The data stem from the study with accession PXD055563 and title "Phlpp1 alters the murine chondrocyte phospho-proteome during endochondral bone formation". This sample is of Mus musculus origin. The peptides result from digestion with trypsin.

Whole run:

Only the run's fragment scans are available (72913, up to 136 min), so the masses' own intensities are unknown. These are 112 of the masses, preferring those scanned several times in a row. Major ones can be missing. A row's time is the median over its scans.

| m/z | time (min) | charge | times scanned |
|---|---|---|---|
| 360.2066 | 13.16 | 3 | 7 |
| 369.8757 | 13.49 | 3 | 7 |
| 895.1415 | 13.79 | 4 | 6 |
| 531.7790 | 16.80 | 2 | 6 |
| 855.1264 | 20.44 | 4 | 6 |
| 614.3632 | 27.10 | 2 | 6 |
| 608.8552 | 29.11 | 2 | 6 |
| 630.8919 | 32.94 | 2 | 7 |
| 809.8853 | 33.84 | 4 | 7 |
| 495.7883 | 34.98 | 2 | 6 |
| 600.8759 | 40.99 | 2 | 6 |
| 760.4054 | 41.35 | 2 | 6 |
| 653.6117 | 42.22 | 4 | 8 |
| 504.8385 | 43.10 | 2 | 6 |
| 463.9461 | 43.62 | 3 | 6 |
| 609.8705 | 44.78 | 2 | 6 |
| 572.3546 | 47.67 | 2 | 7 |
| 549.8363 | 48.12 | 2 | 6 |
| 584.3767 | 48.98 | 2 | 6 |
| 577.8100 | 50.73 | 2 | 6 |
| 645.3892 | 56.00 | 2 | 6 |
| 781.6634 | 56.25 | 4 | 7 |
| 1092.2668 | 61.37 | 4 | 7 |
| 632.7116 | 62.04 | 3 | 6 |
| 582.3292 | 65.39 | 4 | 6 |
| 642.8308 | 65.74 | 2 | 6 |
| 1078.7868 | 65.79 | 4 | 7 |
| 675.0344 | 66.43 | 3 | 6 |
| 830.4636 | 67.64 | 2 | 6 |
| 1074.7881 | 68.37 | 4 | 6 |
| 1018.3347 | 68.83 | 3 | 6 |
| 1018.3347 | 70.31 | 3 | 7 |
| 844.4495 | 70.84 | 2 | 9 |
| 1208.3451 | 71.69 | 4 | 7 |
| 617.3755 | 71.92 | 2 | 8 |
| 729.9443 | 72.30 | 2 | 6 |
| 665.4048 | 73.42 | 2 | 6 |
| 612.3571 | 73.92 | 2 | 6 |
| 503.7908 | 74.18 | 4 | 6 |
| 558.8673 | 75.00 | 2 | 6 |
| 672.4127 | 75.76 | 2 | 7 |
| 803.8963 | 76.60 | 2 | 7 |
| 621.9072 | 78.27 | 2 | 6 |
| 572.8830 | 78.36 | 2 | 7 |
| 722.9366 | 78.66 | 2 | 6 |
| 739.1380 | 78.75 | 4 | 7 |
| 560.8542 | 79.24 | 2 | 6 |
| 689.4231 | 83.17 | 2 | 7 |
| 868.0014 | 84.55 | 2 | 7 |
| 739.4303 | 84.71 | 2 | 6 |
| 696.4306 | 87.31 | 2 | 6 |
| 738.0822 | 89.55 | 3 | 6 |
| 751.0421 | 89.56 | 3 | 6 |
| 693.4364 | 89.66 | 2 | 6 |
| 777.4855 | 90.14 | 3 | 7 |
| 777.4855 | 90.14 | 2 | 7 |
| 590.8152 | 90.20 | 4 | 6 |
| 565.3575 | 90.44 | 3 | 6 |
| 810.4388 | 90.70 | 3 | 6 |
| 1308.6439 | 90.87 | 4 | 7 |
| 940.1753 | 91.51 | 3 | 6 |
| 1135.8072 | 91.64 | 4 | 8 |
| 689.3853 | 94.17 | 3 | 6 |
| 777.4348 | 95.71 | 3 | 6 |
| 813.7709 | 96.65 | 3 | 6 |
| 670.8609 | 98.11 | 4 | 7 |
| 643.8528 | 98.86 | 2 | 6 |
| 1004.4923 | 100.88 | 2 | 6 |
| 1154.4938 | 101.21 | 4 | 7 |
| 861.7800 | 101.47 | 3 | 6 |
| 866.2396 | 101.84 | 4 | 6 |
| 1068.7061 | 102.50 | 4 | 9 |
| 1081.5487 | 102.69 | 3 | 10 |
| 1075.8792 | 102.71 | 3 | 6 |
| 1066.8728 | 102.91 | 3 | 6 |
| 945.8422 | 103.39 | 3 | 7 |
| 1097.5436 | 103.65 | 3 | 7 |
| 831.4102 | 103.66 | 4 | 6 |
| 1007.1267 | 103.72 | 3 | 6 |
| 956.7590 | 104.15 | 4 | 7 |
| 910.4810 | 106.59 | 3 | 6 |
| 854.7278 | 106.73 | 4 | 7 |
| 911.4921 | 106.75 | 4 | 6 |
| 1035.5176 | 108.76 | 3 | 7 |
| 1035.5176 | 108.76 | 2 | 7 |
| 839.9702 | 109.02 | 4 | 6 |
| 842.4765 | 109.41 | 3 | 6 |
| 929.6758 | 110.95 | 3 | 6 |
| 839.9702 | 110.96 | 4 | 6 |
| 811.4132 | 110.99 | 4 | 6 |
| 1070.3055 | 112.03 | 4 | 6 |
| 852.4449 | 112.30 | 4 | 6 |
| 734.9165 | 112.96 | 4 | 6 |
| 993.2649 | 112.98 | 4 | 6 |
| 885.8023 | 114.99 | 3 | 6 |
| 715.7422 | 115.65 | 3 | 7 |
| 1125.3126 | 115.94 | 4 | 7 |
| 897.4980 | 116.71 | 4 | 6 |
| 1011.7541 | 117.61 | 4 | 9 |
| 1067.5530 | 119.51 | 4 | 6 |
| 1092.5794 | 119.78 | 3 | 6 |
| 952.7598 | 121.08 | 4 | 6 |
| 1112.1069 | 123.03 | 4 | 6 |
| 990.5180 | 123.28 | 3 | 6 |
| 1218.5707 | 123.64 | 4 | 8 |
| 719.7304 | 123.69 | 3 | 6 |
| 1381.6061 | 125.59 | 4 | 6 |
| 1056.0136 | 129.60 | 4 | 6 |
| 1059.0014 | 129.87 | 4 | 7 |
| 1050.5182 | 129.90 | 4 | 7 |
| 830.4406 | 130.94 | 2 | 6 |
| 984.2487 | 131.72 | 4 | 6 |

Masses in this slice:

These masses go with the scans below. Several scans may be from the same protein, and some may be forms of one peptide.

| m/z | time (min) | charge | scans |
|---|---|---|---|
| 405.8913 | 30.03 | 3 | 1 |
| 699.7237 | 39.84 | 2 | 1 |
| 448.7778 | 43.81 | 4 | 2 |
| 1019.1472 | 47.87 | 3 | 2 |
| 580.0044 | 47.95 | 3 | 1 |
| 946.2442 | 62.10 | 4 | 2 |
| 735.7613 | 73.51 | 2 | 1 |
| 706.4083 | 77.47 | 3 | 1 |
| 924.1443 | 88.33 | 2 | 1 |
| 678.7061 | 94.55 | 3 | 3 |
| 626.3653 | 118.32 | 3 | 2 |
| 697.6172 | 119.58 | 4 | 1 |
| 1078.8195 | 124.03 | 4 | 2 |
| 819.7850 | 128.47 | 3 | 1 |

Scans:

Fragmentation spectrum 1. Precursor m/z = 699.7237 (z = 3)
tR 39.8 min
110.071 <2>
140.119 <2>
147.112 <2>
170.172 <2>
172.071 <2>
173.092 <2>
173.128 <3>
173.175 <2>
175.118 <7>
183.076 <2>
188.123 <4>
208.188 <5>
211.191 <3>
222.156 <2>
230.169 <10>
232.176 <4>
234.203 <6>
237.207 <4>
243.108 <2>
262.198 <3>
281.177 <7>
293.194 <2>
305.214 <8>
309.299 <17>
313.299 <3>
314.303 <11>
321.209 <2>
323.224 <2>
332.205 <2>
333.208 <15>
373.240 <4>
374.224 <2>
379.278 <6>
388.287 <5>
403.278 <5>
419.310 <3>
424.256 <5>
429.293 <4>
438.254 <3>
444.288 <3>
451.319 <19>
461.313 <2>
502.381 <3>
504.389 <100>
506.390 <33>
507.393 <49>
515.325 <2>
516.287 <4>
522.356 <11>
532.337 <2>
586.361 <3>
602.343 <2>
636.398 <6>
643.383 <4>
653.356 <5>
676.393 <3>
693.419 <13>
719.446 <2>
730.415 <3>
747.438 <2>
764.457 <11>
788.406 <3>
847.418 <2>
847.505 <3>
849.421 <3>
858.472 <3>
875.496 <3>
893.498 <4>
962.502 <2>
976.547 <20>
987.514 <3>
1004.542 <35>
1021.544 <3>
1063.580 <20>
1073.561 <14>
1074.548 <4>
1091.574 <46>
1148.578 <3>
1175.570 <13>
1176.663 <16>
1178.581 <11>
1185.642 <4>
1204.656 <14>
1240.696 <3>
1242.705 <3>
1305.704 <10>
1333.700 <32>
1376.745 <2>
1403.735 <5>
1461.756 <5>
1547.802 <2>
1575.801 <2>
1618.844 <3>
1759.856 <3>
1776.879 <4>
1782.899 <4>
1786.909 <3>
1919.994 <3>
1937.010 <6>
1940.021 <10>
Candidate sequences:
- [TMTpro]-RAAGSQESLEAGNAK[TMTpro]	99%
Annotated peaks: 243.108 AGN internal; 293.194 b3-H2O++; 305.214 whole tag; 374.224 b5++; 438.254 b6++; 451.319 y1; 461.313 b1; 515.325 b2-NH3; 522.356 y2; 586.361 b3-NH3; 636.398 y3; 643.383 b4-NH3; 676.393 y4-NH3; 693.419 y4; 719.446 a5; 730.415 b5-NH3; 747.438 b5; 764.457 y5; 788.406 b13++; 847.505 a6; 858.472 b6-NH3; 875.496 b6; 893.498 y6; 976.547 a7; 987.514 b7-NH3; 1004.542 b7; 1063.580 a8; 1073.561 b8-H2O; 1074.548 b8-NH3; 1091.574 b8; 1176.663 a9; 1204.656 b9; 1305.704 a10; 1333.700 b10; 1461.756 b12; 1547.802 y13-H2O; 1575.801 b13; 1618.844 y14-H2O

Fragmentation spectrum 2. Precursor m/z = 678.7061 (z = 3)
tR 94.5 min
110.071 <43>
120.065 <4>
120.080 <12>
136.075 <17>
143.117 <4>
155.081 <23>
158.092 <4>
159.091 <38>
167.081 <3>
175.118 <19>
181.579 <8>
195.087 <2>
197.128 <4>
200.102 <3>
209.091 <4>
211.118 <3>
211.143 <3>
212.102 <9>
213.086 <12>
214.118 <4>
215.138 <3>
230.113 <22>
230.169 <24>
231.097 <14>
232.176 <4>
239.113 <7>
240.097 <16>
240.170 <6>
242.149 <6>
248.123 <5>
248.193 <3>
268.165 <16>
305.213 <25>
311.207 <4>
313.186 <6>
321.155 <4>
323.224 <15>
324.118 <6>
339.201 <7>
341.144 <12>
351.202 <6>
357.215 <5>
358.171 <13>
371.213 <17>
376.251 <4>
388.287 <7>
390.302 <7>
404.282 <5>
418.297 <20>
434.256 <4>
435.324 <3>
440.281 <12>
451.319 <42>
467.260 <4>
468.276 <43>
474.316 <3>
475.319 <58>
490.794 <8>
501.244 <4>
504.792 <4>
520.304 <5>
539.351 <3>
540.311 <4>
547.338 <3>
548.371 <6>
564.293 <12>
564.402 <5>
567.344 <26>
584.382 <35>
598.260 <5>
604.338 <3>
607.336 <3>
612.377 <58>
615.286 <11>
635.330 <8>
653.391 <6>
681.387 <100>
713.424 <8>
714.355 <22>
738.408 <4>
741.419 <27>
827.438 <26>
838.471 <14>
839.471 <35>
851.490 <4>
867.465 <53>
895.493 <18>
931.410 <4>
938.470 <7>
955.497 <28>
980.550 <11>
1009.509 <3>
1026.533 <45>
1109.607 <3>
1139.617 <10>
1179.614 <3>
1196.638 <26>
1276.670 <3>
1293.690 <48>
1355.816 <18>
Candidate sequences:
- [TMTpro]-LGHEPGLAQLVNYYR	99%
Annotated peaks: 110.071 H immonium; 136.075 Y immonium; 155.081 PG internal; 158.092 y1-NH3; 175.118 y1; 195.087 GH internal; 200.102 AQ internal; 214.118 VN internal; 242.149 QL internal; 268.165 PGL internal; 305.213 whole tag; 313.186 LAQ internal; 321.155 y2-NH3; 339.201 PGLA internal; 371.213 b4++; 390.302 a1; 418.297 b1; 467.260 PGLAQ internal; 475.319 b2; 501.244 y3; 504.792 b7++; 540.311 b8++; 584.382 a3; 598.260 y4-NH3; 604.338 b9++; 612.377 b3; 615.286 y4; 713.424 a4; 714.355 y5; 741.419 b4; 827.438 y6; 838.471 b5; 895.493 b6; 938.470 y7-NH3; 955.497 y7; 1009.509 y8-NH3; 1026.533 y8; 1139.617 y9; 1179.614 y10-NH3; 1196.638 y10; 1276.670 y11-NH3; 1293.690 y11

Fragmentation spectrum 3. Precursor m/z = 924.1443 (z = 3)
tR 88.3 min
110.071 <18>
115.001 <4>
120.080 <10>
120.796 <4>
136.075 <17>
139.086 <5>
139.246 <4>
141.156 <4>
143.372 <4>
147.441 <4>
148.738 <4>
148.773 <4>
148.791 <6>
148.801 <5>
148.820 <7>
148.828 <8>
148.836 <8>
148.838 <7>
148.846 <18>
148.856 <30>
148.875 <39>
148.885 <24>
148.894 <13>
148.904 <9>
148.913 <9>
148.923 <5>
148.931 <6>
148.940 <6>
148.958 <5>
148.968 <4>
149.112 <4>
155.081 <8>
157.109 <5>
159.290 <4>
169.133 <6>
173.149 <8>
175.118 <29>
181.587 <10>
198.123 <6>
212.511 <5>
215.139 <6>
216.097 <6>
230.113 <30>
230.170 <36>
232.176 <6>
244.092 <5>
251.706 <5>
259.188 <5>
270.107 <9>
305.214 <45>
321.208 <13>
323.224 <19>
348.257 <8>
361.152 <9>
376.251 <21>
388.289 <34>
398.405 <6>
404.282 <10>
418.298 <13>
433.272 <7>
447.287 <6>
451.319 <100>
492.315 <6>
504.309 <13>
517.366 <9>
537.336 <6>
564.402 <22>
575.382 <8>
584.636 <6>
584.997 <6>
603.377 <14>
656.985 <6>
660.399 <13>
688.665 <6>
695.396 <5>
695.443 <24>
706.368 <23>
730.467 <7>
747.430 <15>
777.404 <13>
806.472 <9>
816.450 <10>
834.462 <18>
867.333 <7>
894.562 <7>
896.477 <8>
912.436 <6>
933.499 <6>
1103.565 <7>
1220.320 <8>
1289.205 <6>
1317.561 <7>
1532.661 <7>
Candidate sequences:
- [TMTpro]-AAGVGSSPGDQSGDENITQMLK[TMTpro]	99%
Annotated peaks: 270.107 PGD internal; 305.214 whole tag; 348.257 a1; 361.152 TQM internal; 376.251 b1; 447.287 b2; 451.319 y1; 504.309 b3; 564.402 y2; 575.382 a4; 603.377 b4; 660.399 b5; 695.443 y3; 747.430 b6; 806.472 y4-NH3; 816.450 b7-H2O; 834.462 b7; 1103.565 b10

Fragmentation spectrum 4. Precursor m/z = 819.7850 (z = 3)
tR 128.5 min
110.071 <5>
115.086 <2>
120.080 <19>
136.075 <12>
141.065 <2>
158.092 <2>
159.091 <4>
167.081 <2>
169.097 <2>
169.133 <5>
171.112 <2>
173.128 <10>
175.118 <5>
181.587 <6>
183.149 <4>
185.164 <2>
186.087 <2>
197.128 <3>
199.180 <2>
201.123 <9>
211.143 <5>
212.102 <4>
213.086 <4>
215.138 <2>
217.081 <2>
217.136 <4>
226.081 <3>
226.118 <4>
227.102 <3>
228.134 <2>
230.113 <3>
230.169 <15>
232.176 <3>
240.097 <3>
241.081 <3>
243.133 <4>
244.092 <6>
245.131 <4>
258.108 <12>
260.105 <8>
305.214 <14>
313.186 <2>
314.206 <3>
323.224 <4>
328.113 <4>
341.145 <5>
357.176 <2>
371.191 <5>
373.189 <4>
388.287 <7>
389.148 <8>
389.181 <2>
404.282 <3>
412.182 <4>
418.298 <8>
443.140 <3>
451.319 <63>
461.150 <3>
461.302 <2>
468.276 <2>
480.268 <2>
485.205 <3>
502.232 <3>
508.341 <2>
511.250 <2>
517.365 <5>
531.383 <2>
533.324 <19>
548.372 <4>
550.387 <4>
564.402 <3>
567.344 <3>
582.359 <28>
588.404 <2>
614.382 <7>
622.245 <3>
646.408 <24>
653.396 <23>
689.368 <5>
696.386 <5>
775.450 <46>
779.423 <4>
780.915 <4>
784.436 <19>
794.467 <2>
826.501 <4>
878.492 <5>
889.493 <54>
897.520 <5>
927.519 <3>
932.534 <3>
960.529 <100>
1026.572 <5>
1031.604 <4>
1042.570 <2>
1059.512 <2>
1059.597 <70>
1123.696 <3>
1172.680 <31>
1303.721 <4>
Candidate sequences:
- [TMTpro]-LDLENAVLMQELMAMK[TMTpro]	99%
Annotated peaks: 158.092 NA-CO internal; 171.112 AV internal; 186.087 NA internal; 215.138 LE-CO internal; 217.136 LM-CO internal; 226.081 EN-H2O internal; 230.113 QE-CO internal; 240.097 QE-H2O internal; 243.133 LE internal; 244.092 EN internal; 245.131 LM internal; 258.108 QE internal; 260.105 MQ internal; 305.214 whole tag; 357.176 LEN internal; 371.191 QEL internal; 373.189 LMQ internal; 389.148 MQE internal; 418.298 b1; 451.319 y1; 502.232 LMQE internal; 533.324 b2; 582.359 y2; 646.408 b3; 653.396 y3; 775.450 b4; 784.436 y4; 889.493 b5; 897.520 y5; 932.534 a6; 960.529 b6; 1031.604 a7; 1042.570 b7-NH3; 1059.597 b7; 1172.680 b8; 1303.721 b9

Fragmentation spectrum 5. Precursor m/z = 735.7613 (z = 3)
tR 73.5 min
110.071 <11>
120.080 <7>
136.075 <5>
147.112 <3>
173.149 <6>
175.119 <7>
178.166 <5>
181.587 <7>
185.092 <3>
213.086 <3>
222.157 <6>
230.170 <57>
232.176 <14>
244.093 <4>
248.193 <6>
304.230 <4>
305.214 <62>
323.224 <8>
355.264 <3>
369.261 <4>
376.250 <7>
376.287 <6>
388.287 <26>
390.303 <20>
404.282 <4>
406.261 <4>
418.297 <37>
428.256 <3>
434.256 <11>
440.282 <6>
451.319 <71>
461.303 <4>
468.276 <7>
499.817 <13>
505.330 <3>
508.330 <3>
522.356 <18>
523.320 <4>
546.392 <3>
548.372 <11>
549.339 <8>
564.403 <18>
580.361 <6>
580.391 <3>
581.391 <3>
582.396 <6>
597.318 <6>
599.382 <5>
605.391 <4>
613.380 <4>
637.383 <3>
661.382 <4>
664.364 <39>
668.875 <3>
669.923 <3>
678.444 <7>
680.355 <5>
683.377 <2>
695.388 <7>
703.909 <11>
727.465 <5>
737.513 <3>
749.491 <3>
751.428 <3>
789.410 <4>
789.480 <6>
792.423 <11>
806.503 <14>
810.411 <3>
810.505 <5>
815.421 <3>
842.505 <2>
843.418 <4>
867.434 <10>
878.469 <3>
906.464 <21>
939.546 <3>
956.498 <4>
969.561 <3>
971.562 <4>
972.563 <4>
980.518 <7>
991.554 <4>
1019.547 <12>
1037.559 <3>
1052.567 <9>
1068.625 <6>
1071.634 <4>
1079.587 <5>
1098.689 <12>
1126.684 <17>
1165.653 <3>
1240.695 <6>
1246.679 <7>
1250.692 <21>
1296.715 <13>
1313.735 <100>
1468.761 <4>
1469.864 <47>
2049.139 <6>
Candidate sequences:
- [TMTpro]-K[TMTpro]FNQVLGDDEK[TMTpro]	99%
Annotated peaks: 120.080 F immonium; 305.214 whole tag; 369.261 b1++; 451.319 y1; 499.817 b3++; 580.361 y2; 613.380 b5++; 669.923 b6++; 695.388 y3; 737.513 b1; 810.411 y4; 867.434 y5; 980.518 y6; 1079.587 y7; 1098.689 a4; 1126.684 b4; 1468.761 y10
Probably co-isolated: [TMTpro]-LMDQNLK[TMTpro], charge 2, m/z 735.44; its peaks: 549.339 b2; 564.403 y2; 664.364 b3; 678.444 y3; 792.423 b4; 806.503 y4; 906.464 b5; 1019.547 b6; 1052.567 y6

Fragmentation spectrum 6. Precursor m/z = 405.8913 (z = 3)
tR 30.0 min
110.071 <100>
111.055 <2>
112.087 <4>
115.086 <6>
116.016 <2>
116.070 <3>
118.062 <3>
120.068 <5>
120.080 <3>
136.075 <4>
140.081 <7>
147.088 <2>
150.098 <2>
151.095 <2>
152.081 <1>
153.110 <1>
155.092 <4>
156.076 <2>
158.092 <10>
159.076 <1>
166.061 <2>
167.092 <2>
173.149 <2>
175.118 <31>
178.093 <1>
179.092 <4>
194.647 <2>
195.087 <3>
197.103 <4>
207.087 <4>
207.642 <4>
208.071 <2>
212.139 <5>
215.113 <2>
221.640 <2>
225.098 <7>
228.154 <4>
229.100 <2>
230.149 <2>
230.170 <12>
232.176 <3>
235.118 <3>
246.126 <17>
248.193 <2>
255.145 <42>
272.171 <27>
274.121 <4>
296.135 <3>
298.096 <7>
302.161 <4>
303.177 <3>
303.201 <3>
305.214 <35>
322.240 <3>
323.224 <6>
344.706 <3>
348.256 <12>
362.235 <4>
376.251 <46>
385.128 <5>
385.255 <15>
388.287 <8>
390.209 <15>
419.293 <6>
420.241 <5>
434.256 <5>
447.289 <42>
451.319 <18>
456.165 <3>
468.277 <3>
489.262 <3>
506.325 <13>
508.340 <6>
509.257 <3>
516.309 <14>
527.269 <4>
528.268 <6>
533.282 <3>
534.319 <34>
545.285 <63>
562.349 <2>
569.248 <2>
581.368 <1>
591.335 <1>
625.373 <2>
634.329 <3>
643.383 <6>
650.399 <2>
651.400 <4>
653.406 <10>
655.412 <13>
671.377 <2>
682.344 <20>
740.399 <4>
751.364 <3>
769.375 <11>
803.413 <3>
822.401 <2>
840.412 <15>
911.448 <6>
Candidate sequences:
- [TMTpro]-AASHC[Carbamidomethyl]LPR	99%
Annotated peaks: 110.071 H immonium; 112.087 R-NH3 immonium; 158.092 y1-NH3; 159.076 AS internal; 175.118 y1; 197.103 SH-CO internal; 207.087 SH-H2O internal; 225.098 SH internal; 246.126 C[Carbamidomethyl]L-CO internal; 255.145 y2-NH3; 272.171 y2; 274.121 C[Carbamidomethyl]L internal; 296.135 ASH internal; 298.096 HC[Carbamidomethyl] internal; 305.214 whole tag; 348.256 a1; 376.251 b1; 385.128 SHC[Carbamidomethyl] internal; 385.255 y3; 419.293 a2; 447.289 b2; 456.165 ASHC[Carbamidomethyl] internal; 506.325 a3; 516.309 b3-H2O; 534.319 b3; 545.285 y4; 643.383 a4; 671.377 b4; 682.344 y5; 751.364 y6-H2O; 769.375 y6; 822.401 y7-H2O; 840.412 y7

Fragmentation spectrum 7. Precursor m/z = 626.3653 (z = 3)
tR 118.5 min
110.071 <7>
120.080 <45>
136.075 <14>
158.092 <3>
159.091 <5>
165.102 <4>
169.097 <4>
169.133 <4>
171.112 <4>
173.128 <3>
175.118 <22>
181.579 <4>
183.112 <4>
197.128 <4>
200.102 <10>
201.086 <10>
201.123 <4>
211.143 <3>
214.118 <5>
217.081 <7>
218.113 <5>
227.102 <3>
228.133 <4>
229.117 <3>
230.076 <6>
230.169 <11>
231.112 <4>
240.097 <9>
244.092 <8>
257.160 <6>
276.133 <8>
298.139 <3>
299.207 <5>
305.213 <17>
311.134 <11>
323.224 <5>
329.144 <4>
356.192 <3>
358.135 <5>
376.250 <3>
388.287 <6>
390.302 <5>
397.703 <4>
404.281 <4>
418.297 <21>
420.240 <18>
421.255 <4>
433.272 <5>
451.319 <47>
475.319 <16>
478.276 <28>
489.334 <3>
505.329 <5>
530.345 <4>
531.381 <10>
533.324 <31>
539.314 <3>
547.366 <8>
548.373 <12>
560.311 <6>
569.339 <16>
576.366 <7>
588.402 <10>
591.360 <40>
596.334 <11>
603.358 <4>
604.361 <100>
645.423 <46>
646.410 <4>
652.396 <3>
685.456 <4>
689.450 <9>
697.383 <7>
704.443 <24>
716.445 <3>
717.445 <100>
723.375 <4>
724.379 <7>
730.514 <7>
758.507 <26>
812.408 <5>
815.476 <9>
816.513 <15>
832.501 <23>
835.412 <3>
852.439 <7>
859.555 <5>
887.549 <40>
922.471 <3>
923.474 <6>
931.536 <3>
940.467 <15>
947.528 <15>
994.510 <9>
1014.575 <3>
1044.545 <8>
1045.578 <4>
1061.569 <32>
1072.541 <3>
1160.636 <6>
Candidate sequences:
- [TMTpro]-DLALVNDQLLGFVR	99%
Annotated peaks: 120.080 F immonium; 158.092 y1-NH3; 171.112 LG internal; 175.118 y1; 214.118 VN internal; 230.076 ND internal; 244.092 DQ internal; 257.160 y2-NH3; 305.213 whole tag; 329.144 VND internal; 358.135 NDQ internal; 420.240 b1; 421.255 y3; 478.276 y4; 505.329 a2; 533.324 b2; 576.366 a3; 591.360 y5; 604.361 b3; 689.450 a4; 704.443 y6; 717.445 b4; 815.476 y7-NH3; 816.513 b5; 832.501 y7; 947.528 y8; 1044.545 y9-NH3; 1045.578 b7; 1061.569 y9; 1160.636 y10

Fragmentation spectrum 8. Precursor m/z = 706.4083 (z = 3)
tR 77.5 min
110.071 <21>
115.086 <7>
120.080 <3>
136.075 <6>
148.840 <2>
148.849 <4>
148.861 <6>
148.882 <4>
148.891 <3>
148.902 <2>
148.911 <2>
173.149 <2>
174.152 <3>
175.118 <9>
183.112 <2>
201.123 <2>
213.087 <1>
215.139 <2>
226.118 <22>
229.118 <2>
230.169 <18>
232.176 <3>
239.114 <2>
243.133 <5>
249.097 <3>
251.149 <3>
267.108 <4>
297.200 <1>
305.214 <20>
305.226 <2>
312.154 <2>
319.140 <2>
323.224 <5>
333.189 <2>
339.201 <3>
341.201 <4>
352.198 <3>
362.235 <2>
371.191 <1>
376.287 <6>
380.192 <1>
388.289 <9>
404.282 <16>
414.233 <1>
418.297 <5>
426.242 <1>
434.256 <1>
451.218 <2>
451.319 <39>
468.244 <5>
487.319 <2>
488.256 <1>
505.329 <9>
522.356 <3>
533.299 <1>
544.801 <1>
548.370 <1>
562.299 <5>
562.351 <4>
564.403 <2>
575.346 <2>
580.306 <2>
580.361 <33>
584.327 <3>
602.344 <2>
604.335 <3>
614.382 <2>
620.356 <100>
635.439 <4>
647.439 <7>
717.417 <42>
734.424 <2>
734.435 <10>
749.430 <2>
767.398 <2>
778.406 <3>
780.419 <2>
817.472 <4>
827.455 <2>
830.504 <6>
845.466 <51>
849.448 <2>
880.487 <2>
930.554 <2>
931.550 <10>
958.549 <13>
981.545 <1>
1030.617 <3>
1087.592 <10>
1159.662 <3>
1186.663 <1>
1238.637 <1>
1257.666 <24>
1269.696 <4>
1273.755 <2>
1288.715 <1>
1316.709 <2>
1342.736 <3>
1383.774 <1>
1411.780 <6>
Candidate sequences:
- [TMTpro]-VTDPQLEVTLHEK[TMTpro]	99%
Annotated peaks: 110.071 H immonium; 183.112 VT-H2O internal; 201.123 VT internal; 213.087 DP internal; 215.139 TL internal; 226.118 PQ internal; 229.118 EV internal; 239.114 HE-CO internal; 243.133 LE internal; 249.097 HE-H2O internal; 251.149 LH internal; 267.108 HE internal; 305.214 whole tag; 339.201 PQL internal; 352.198 TLH internal; 371.191 QLE internal; 376.287 a1; 380.192 LHE internal; 404.282 b1; 451.319 y1; 468.244 PQLE internal; 487.319 b2-H2O; 505.329 b2; 562.351 y2-H2O; 580.361 y2; 602.344 b3-H2O; 620.356 b3; 749.430 y10++; 817.472 a5; 827.455 b5-H2O; 830.504 y4; 845.466 b5; 930.554 a6; 931.550 y5; 958.549 b6; 1030.617 y6; 1087.592 b7; 1159.662 y7; 1186.663 b8; 1269.696 b9-H2O; 1383.774 b10-NH3

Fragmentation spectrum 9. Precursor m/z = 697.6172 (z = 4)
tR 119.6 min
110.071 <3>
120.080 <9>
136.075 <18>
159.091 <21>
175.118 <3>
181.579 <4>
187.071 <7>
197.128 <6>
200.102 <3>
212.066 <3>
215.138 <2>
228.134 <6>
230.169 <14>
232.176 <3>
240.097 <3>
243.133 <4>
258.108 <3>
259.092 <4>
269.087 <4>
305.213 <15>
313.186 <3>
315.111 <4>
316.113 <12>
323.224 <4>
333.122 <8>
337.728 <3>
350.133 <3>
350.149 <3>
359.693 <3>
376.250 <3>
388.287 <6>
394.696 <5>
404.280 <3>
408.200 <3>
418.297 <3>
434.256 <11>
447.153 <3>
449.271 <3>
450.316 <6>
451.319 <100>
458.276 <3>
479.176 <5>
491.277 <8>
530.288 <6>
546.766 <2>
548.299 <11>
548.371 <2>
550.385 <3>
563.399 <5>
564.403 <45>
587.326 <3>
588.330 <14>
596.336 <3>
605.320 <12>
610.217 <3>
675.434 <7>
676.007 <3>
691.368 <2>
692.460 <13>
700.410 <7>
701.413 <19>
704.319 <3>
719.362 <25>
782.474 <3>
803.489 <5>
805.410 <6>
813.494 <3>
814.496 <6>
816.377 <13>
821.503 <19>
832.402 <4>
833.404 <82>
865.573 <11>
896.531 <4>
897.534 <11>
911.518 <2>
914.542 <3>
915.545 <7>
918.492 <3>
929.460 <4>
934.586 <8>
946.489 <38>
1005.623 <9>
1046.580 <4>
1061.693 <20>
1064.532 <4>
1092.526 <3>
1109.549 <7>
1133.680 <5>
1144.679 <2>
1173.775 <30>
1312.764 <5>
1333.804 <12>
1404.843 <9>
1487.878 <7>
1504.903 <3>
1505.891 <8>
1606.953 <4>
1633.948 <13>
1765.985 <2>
Candidate sequences:
- [TMTpro]-EGGGNNLYGEEMVQALEQLK[TMTpro]	99%
Annotated peaks: 136.075 Y immonium; 187.071 GE internal; 200.102 QA internal; 215.138 LE-CO internal; 228.134 NL internal; 240.097 EQ-H2O internal; 243.133 LE internal; 258.108 EQ internal; 259.092 EE internal; 305.213 whole tag; 313.186 QAL internal; 316.113 GEE internal; 350.133 YGE internal; 434.256 b1; 447.153 GEEM internal; 451.319 y1; 479.176 YGEE internal; 491.277 b2; 530.288 b3-H2O; 548.299 b3; 564.403 y2; 605.320 b4; 675.434 y3-NH3; 691.368 a5; 692.460 y3; 719.362 b5; 803.489 y4-H2O; 805.410 a6; 816.377 b6-NH3; 821.503 y4; 833.404 b6; 918.492 a7; 929.460 b7-NH3; 934.586 y5; 946.489 b7; 1005.623 y6; 1092.526 b8-NH3; 1109.549 b8; 1133.680 y7
Probably co-isolated: [TMTpro]-AGK[TMTpro]PVIC[Carbamidomethyl]ATQMLESMIK[TMTpro], charge 4, m/z 698.15; its peaks: 782.474 y4; 865.573 b3; 911.518 y5; 1061.693 b5; 1765.985 b11

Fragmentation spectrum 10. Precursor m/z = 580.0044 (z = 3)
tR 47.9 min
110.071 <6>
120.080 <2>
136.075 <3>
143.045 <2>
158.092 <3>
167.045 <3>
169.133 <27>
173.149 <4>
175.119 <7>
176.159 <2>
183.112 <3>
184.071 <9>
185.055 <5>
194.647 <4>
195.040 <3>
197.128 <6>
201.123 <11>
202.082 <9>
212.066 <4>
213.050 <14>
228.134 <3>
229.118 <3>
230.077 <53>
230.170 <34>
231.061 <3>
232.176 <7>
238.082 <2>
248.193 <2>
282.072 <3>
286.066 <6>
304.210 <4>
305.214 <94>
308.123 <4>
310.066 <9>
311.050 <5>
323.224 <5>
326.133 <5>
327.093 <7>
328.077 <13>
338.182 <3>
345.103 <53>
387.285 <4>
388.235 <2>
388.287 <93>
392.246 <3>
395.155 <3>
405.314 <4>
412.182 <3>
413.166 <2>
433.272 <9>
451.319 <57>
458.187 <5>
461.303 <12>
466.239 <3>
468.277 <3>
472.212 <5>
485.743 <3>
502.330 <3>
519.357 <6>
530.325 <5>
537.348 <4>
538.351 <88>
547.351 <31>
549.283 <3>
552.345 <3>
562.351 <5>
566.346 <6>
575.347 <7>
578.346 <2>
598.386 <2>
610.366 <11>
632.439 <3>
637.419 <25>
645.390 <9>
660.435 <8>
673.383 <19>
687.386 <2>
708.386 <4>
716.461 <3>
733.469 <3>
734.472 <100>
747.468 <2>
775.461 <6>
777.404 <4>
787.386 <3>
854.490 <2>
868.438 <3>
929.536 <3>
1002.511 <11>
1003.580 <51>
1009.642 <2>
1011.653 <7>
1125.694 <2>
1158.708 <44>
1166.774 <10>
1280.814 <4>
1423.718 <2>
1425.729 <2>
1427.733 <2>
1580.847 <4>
Candidate sequences:
- NDDLNK[TMTpro]PVSK[TMTpro]	99%
Annotated peaks: 202.082 a2; 212.066 b2-H2O; 213.050 b2-NH3; 230.077 b2; 305.214 whole tag; 327.093 b3-H2O; 328.077 b3-NH3; 345.103 b3; 451.319 y1; 458.187 b4; 538.351 y2; 637.419 y3; 660.435 LNK[TMTpro] internal; 716.461 y4-H2O; 734.472 y4; 775.461 DLNK[TMTpro] internal; 1166.774 y5; 1280.814 y6

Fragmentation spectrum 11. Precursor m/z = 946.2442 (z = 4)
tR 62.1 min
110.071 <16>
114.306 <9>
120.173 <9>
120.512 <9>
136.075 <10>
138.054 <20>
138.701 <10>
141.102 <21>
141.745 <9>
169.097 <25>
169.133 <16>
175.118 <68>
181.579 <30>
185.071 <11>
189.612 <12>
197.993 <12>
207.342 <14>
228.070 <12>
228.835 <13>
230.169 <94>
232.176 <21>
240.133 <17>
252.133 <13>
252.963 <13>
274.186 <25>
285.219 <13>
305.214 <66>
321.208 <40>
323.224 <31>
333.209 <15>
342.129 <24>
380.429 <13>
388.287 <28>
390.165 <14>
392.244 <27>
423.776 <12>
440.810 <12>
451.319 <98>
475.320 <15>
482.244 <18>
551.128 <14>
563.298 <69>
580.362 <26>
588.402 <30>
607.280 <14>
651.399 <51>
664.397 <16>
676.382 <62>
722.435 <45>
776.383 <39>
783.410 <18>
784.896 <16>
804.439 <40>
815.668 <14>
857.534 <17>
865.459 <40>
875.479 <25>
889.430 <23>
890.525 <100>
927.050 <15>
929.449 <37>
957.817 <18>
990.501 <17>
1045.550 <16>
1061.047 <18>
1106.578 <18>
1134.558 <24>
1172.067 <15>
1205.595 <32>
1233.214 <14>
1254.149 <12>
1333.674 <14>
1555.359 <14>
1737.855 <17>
Candidate sequences:
- [TMTpro]-EELQAN[Deamidated]GSAPAADK[TMTpro]EEPASGSAATPAAAEK[TMTpro]	90%
Annotated peaks: 240.133 APA internal; 305.214 whole tag; 451.319 y1; 563.298 b2; 580.362 y2; 651.399 y3; 676.382 b3; 722.435 y4; 804.439 b4; 875.479 b5; 890.525 y6; 990.501 b6; 1061.047 b15++; 1134.558 b8; 1205.595 b9

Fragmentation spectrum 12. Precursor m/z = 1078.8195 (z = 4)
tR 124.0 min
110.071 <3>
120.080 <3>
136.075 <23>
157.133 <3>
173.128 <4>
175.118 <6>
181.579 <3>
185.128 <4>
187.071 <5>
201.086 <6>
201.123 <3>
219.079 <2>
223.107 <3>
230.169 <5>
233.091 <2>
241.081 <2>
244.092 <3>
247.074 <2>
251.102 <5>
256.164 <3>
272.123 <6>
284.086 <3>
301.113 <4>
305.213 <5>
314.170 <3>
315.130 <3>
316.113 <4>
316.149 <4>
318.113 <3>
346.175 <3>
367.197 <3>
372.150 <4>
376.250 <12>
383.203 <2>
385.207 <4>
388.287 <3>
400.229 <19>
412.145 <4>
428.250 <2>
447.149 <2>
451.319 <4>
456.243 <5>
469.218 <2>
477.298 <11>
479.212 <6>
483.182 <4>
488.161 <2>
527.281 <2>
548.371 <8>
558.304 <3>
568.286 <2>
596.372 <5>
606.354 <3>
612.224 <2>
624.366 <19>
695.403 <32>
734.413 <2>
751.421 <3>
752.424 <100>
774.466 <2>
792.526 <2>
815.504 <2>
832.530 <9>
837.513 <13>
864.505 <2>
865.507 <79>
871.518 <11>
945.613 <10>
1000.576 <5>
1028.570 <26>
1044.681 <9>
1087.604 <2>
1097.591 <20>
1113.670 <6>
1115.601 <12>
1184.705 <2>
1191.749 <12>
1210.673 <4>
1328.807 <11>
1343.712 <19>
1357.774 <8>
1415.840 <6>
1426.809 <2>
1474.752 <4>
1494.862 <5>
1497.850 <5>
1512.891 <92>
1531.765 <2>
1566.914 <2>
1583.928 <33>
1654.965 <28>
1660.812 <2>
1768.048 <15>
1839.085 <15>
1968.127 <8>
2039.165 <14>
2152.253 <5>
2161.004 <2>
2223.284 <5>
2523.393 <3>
Candidate sequences:
- [TMTpro]-ATFAGLYSLDMGEEGDQAIAEALAAPSHFVLK[TMTpro]PQR	99%
Annotated peaks: 110.071 H immonium; 120.080 F immonium; 136.075 Y immonium; 157.133 AI-CO internal; 173.128 SL-CO internal; 175.118 y1; 185.128 AI internal; 187.071 GE internal; 201.086 AE internal; 201.123 SL internal; 219.079 DM-CO internal; 223.107 YS-CO internal; 233.091 YS-H2O internal; 244.092 DQ internal; 247.074 DM internal; 251.102 YS internal; 256.164 AIA internal; 272.123 AEA internal; 301.113 GDQ internal; 305.213 whole tag; 314.170 IAE internal; 315.130 DQA internal; 316.113 GEE internal; 316.149 SLD internal; 318.113 MGE internal; 372.150 GDQA internal; 376.250 b1; 383.203 y3-NH3; 385.207 AIAE internal; 400.229 y3; 469.218 PSHF internal; 477.298 b2; 479.212 YSLD internal; 568.286 PSHFV internal; 596.372 y7++; 606.354 b3-H2O; 624.366 b3; 695.403 b4; 734.413 b5-H2O; 752.424 b5; 792.526 FVLK[TMTpro] internal; 815.504 y4-NH3; 832.530 y4; 837.513 a6; 865.507 b6; 945.613 y5; 1000.576 a7; 1028.570 b7; 1044.681 y6; 1087.604 a8; 1097.591 b8-H2O; 1115.601 b8; 1191.749 y7; 1210.673 b9-H2O; 1328.807 y8; 1343.712 b10; 1415.840 y9; 1474.752 b11; 1512.891 y10; 1531.765 b12; 1566.914 y11-NH3; 1583.928 y11; 1654.965 y12; 1660.812 b13; 1768.048 y13; 1839.085 y14; 1968.127 y15; 2039.165 y16; 2152.253 y17; 2161.004 b18; 2223.284 y18; 2523.393 y21

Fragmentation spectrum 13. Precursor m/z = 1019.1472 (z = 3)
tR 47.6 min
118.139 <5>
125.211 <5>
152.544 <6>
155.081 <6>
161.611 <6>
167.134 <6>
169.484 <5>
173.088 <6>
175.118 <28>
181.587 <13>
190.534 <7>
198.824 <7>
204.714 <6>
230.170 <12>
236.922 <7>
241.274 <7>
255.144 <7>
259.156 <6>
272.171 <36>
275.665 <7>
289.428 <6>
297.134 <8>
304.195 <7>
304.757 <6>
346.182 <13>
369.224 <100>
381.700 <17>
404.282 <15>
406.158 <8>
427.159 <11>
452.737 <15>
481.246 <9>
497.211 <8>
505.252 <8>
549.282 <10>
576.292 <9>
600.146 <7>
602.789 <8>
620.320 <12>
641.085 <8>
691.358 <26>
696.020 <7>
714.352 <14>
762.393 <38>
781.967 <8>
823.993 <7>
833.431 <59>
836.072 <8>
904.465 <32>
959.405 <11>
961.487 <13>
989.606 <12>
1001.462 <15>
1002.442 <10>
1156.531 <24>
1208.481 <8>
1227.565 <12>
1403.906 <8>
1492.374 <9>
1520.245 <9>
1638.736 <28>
Candidate sequences:
- [TMTpro]-DEAAAAAGGEGAAAPGEQAGGAGAEGAAGGEPR	90%
Annotated peaks: 155.081 PG internal; 175.118 y1; 255.144 y2-NH3; 272.171 y2; 549.282 b2; 620.320 b3; 691.358 b4; 714.352 y8; 762.393 b5; 833.431 b6; 904.465 b7; 961.487 b8; 1156.531 y14; 1227.565 y15; 1638.736 y19

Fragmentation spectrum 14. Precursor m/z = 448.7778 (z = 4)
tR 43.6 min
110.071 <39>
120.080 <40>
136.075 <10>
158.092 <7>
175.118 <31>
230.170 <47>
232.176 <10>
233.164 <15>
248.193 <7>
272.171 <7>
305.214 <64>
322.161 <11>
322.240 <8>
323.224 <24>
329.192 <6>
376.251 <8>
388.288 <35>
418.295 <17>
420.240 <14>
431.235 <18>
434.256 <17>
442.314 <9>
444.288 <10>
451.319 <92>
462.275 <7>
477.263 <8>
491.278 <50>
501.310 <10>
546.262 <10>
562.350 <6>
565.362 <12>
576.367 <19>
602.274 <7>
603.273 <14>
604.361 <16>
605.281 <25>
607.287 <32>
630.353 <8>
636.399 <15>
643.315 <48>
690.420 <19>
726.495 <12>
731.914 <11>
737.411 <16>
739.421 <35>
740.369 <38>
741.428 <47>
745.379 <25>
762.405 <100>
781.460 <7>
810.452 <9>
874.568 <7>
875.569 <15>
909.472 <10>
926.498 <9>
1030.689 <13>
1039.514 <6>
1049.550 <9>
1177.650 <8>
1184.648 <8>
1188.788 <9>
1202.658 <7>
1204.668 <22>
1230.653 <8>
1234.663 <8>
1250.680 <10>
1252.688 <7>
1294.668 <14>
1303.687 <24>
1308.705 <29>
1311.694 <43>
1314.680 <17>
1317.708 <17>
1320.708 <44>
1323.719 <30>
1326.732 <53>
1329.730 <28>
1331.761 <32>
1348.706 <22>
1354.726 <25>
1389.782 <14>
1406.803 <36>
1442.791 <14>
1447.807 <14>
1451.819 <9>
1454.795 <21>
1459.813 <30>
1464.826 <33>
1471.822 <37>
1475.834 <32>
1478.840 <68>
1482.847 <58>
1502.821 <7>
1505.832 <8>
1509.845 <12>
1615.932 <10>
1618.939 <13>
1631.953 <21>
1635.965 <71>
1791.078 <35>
Candidate sequences:
- [TMTpro]-RGEDFK[TMTpro]K[TMTpro]	99%
Annotated peaks: 120.080 F immonium; 305.214 whole tag; 442.314 y2++; 451.319 y1; 501.310 b2-NH3; 630.353 b3-NH3; 745.379 b4-NH3; 762.405 b4; 909.472 b5; 1030.689 y3

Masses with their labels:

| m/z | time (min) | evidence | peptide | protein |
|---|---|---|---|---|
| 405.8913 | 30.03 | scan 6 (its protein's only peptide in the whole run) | [TMTpro]-AASHC[Carbamidomethyl]LPR | P2rx4 (rests on one peptide) |
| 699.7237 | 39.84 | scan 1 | [TMTpro]-RAAGSQESLEAGNAK[TMTpro] | Pds5a |
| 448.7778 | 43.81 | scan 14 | [TMTpro]-RGEDFK[TMTpro]K[TMTpro] | Ubxn4 |
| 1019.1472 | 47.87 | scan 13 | [TMTpro]-DEAAAAAGGEGAAAPGEQAGGAGAEGAAGGEPR | Marcks |
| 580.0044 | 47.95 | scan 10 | NDDLNK[TMTpro]PVSK[TMTpro] | Pds5a |
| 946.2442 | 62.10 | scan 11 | [TMTpro]-EELQAN[Deamidated]GSAPAADK[TMTpro]EEPASGSAATPAAAEK[TMTpro] | Marcks |
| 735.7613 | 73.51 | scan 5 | [TMTpro]-K[TMTpro]FNQVLGDDEK[TMTpro] | Pds5a |
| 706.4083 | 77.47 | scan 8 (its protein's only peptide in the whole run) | [TMTpro]-VTDPQLEVTLHEK[TMTpro] | Pdgfrb (rests on one peptide) |
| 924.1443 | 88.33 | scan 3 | [TMTpro]-AAGVGSSPGDQSGDENITQMLK[TMTpro] | Mcc |
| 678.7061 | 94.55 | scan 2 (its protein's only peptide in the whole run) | [TMTpro]-LGHEPGLAQLVNYYR | Ttl (rests on one peptide) |
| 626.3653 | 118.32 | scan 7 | [TMTpro]-DLALVNDQLLGFVR | Pds5a |
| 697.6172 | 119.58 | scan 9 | [TMTpro]-EGGGNNLYGEEMVQALEQLK[TMTpro] | Gss |
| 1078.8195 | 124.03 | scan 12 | [TMTpro]-ATFAGLYSLDMGEEGDQAIAEALAAPSHFVLK[TMTpro]PQR | Gss |
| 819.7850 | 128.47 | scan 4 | [TMTpro]-LDLENAVLMQELMAMK[TMTpro] | Mcc |

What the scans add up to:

- Scans 1, 5, 7 and 10: 4 peptides of Sister chromatid cohesion protein PDS5 homolog A (Pds5a, Q6A026). These scans cover residues 390-403, 557-567, 1283-1292 and 1296-1310 of its 1332 residues.
- Scans 3 and 4: 2 peptides of Mutated in colorectal cancers (Mcc, E9PWI3). These scans cover residues 654-675 and 786-801 of its 1003 residues.
- Scans 9 and 12: 2 peptides of Glutathione synthetase (Gss, P51855). These scans cover residues 333-387 of its 474 residues.
- Scans 11 and 13: 2 peptides of Myristoylated alanine-rich C-kinase substrate (Marcks, P26645). These scans cover residues 56-85 and 187-219 of its 309 residues.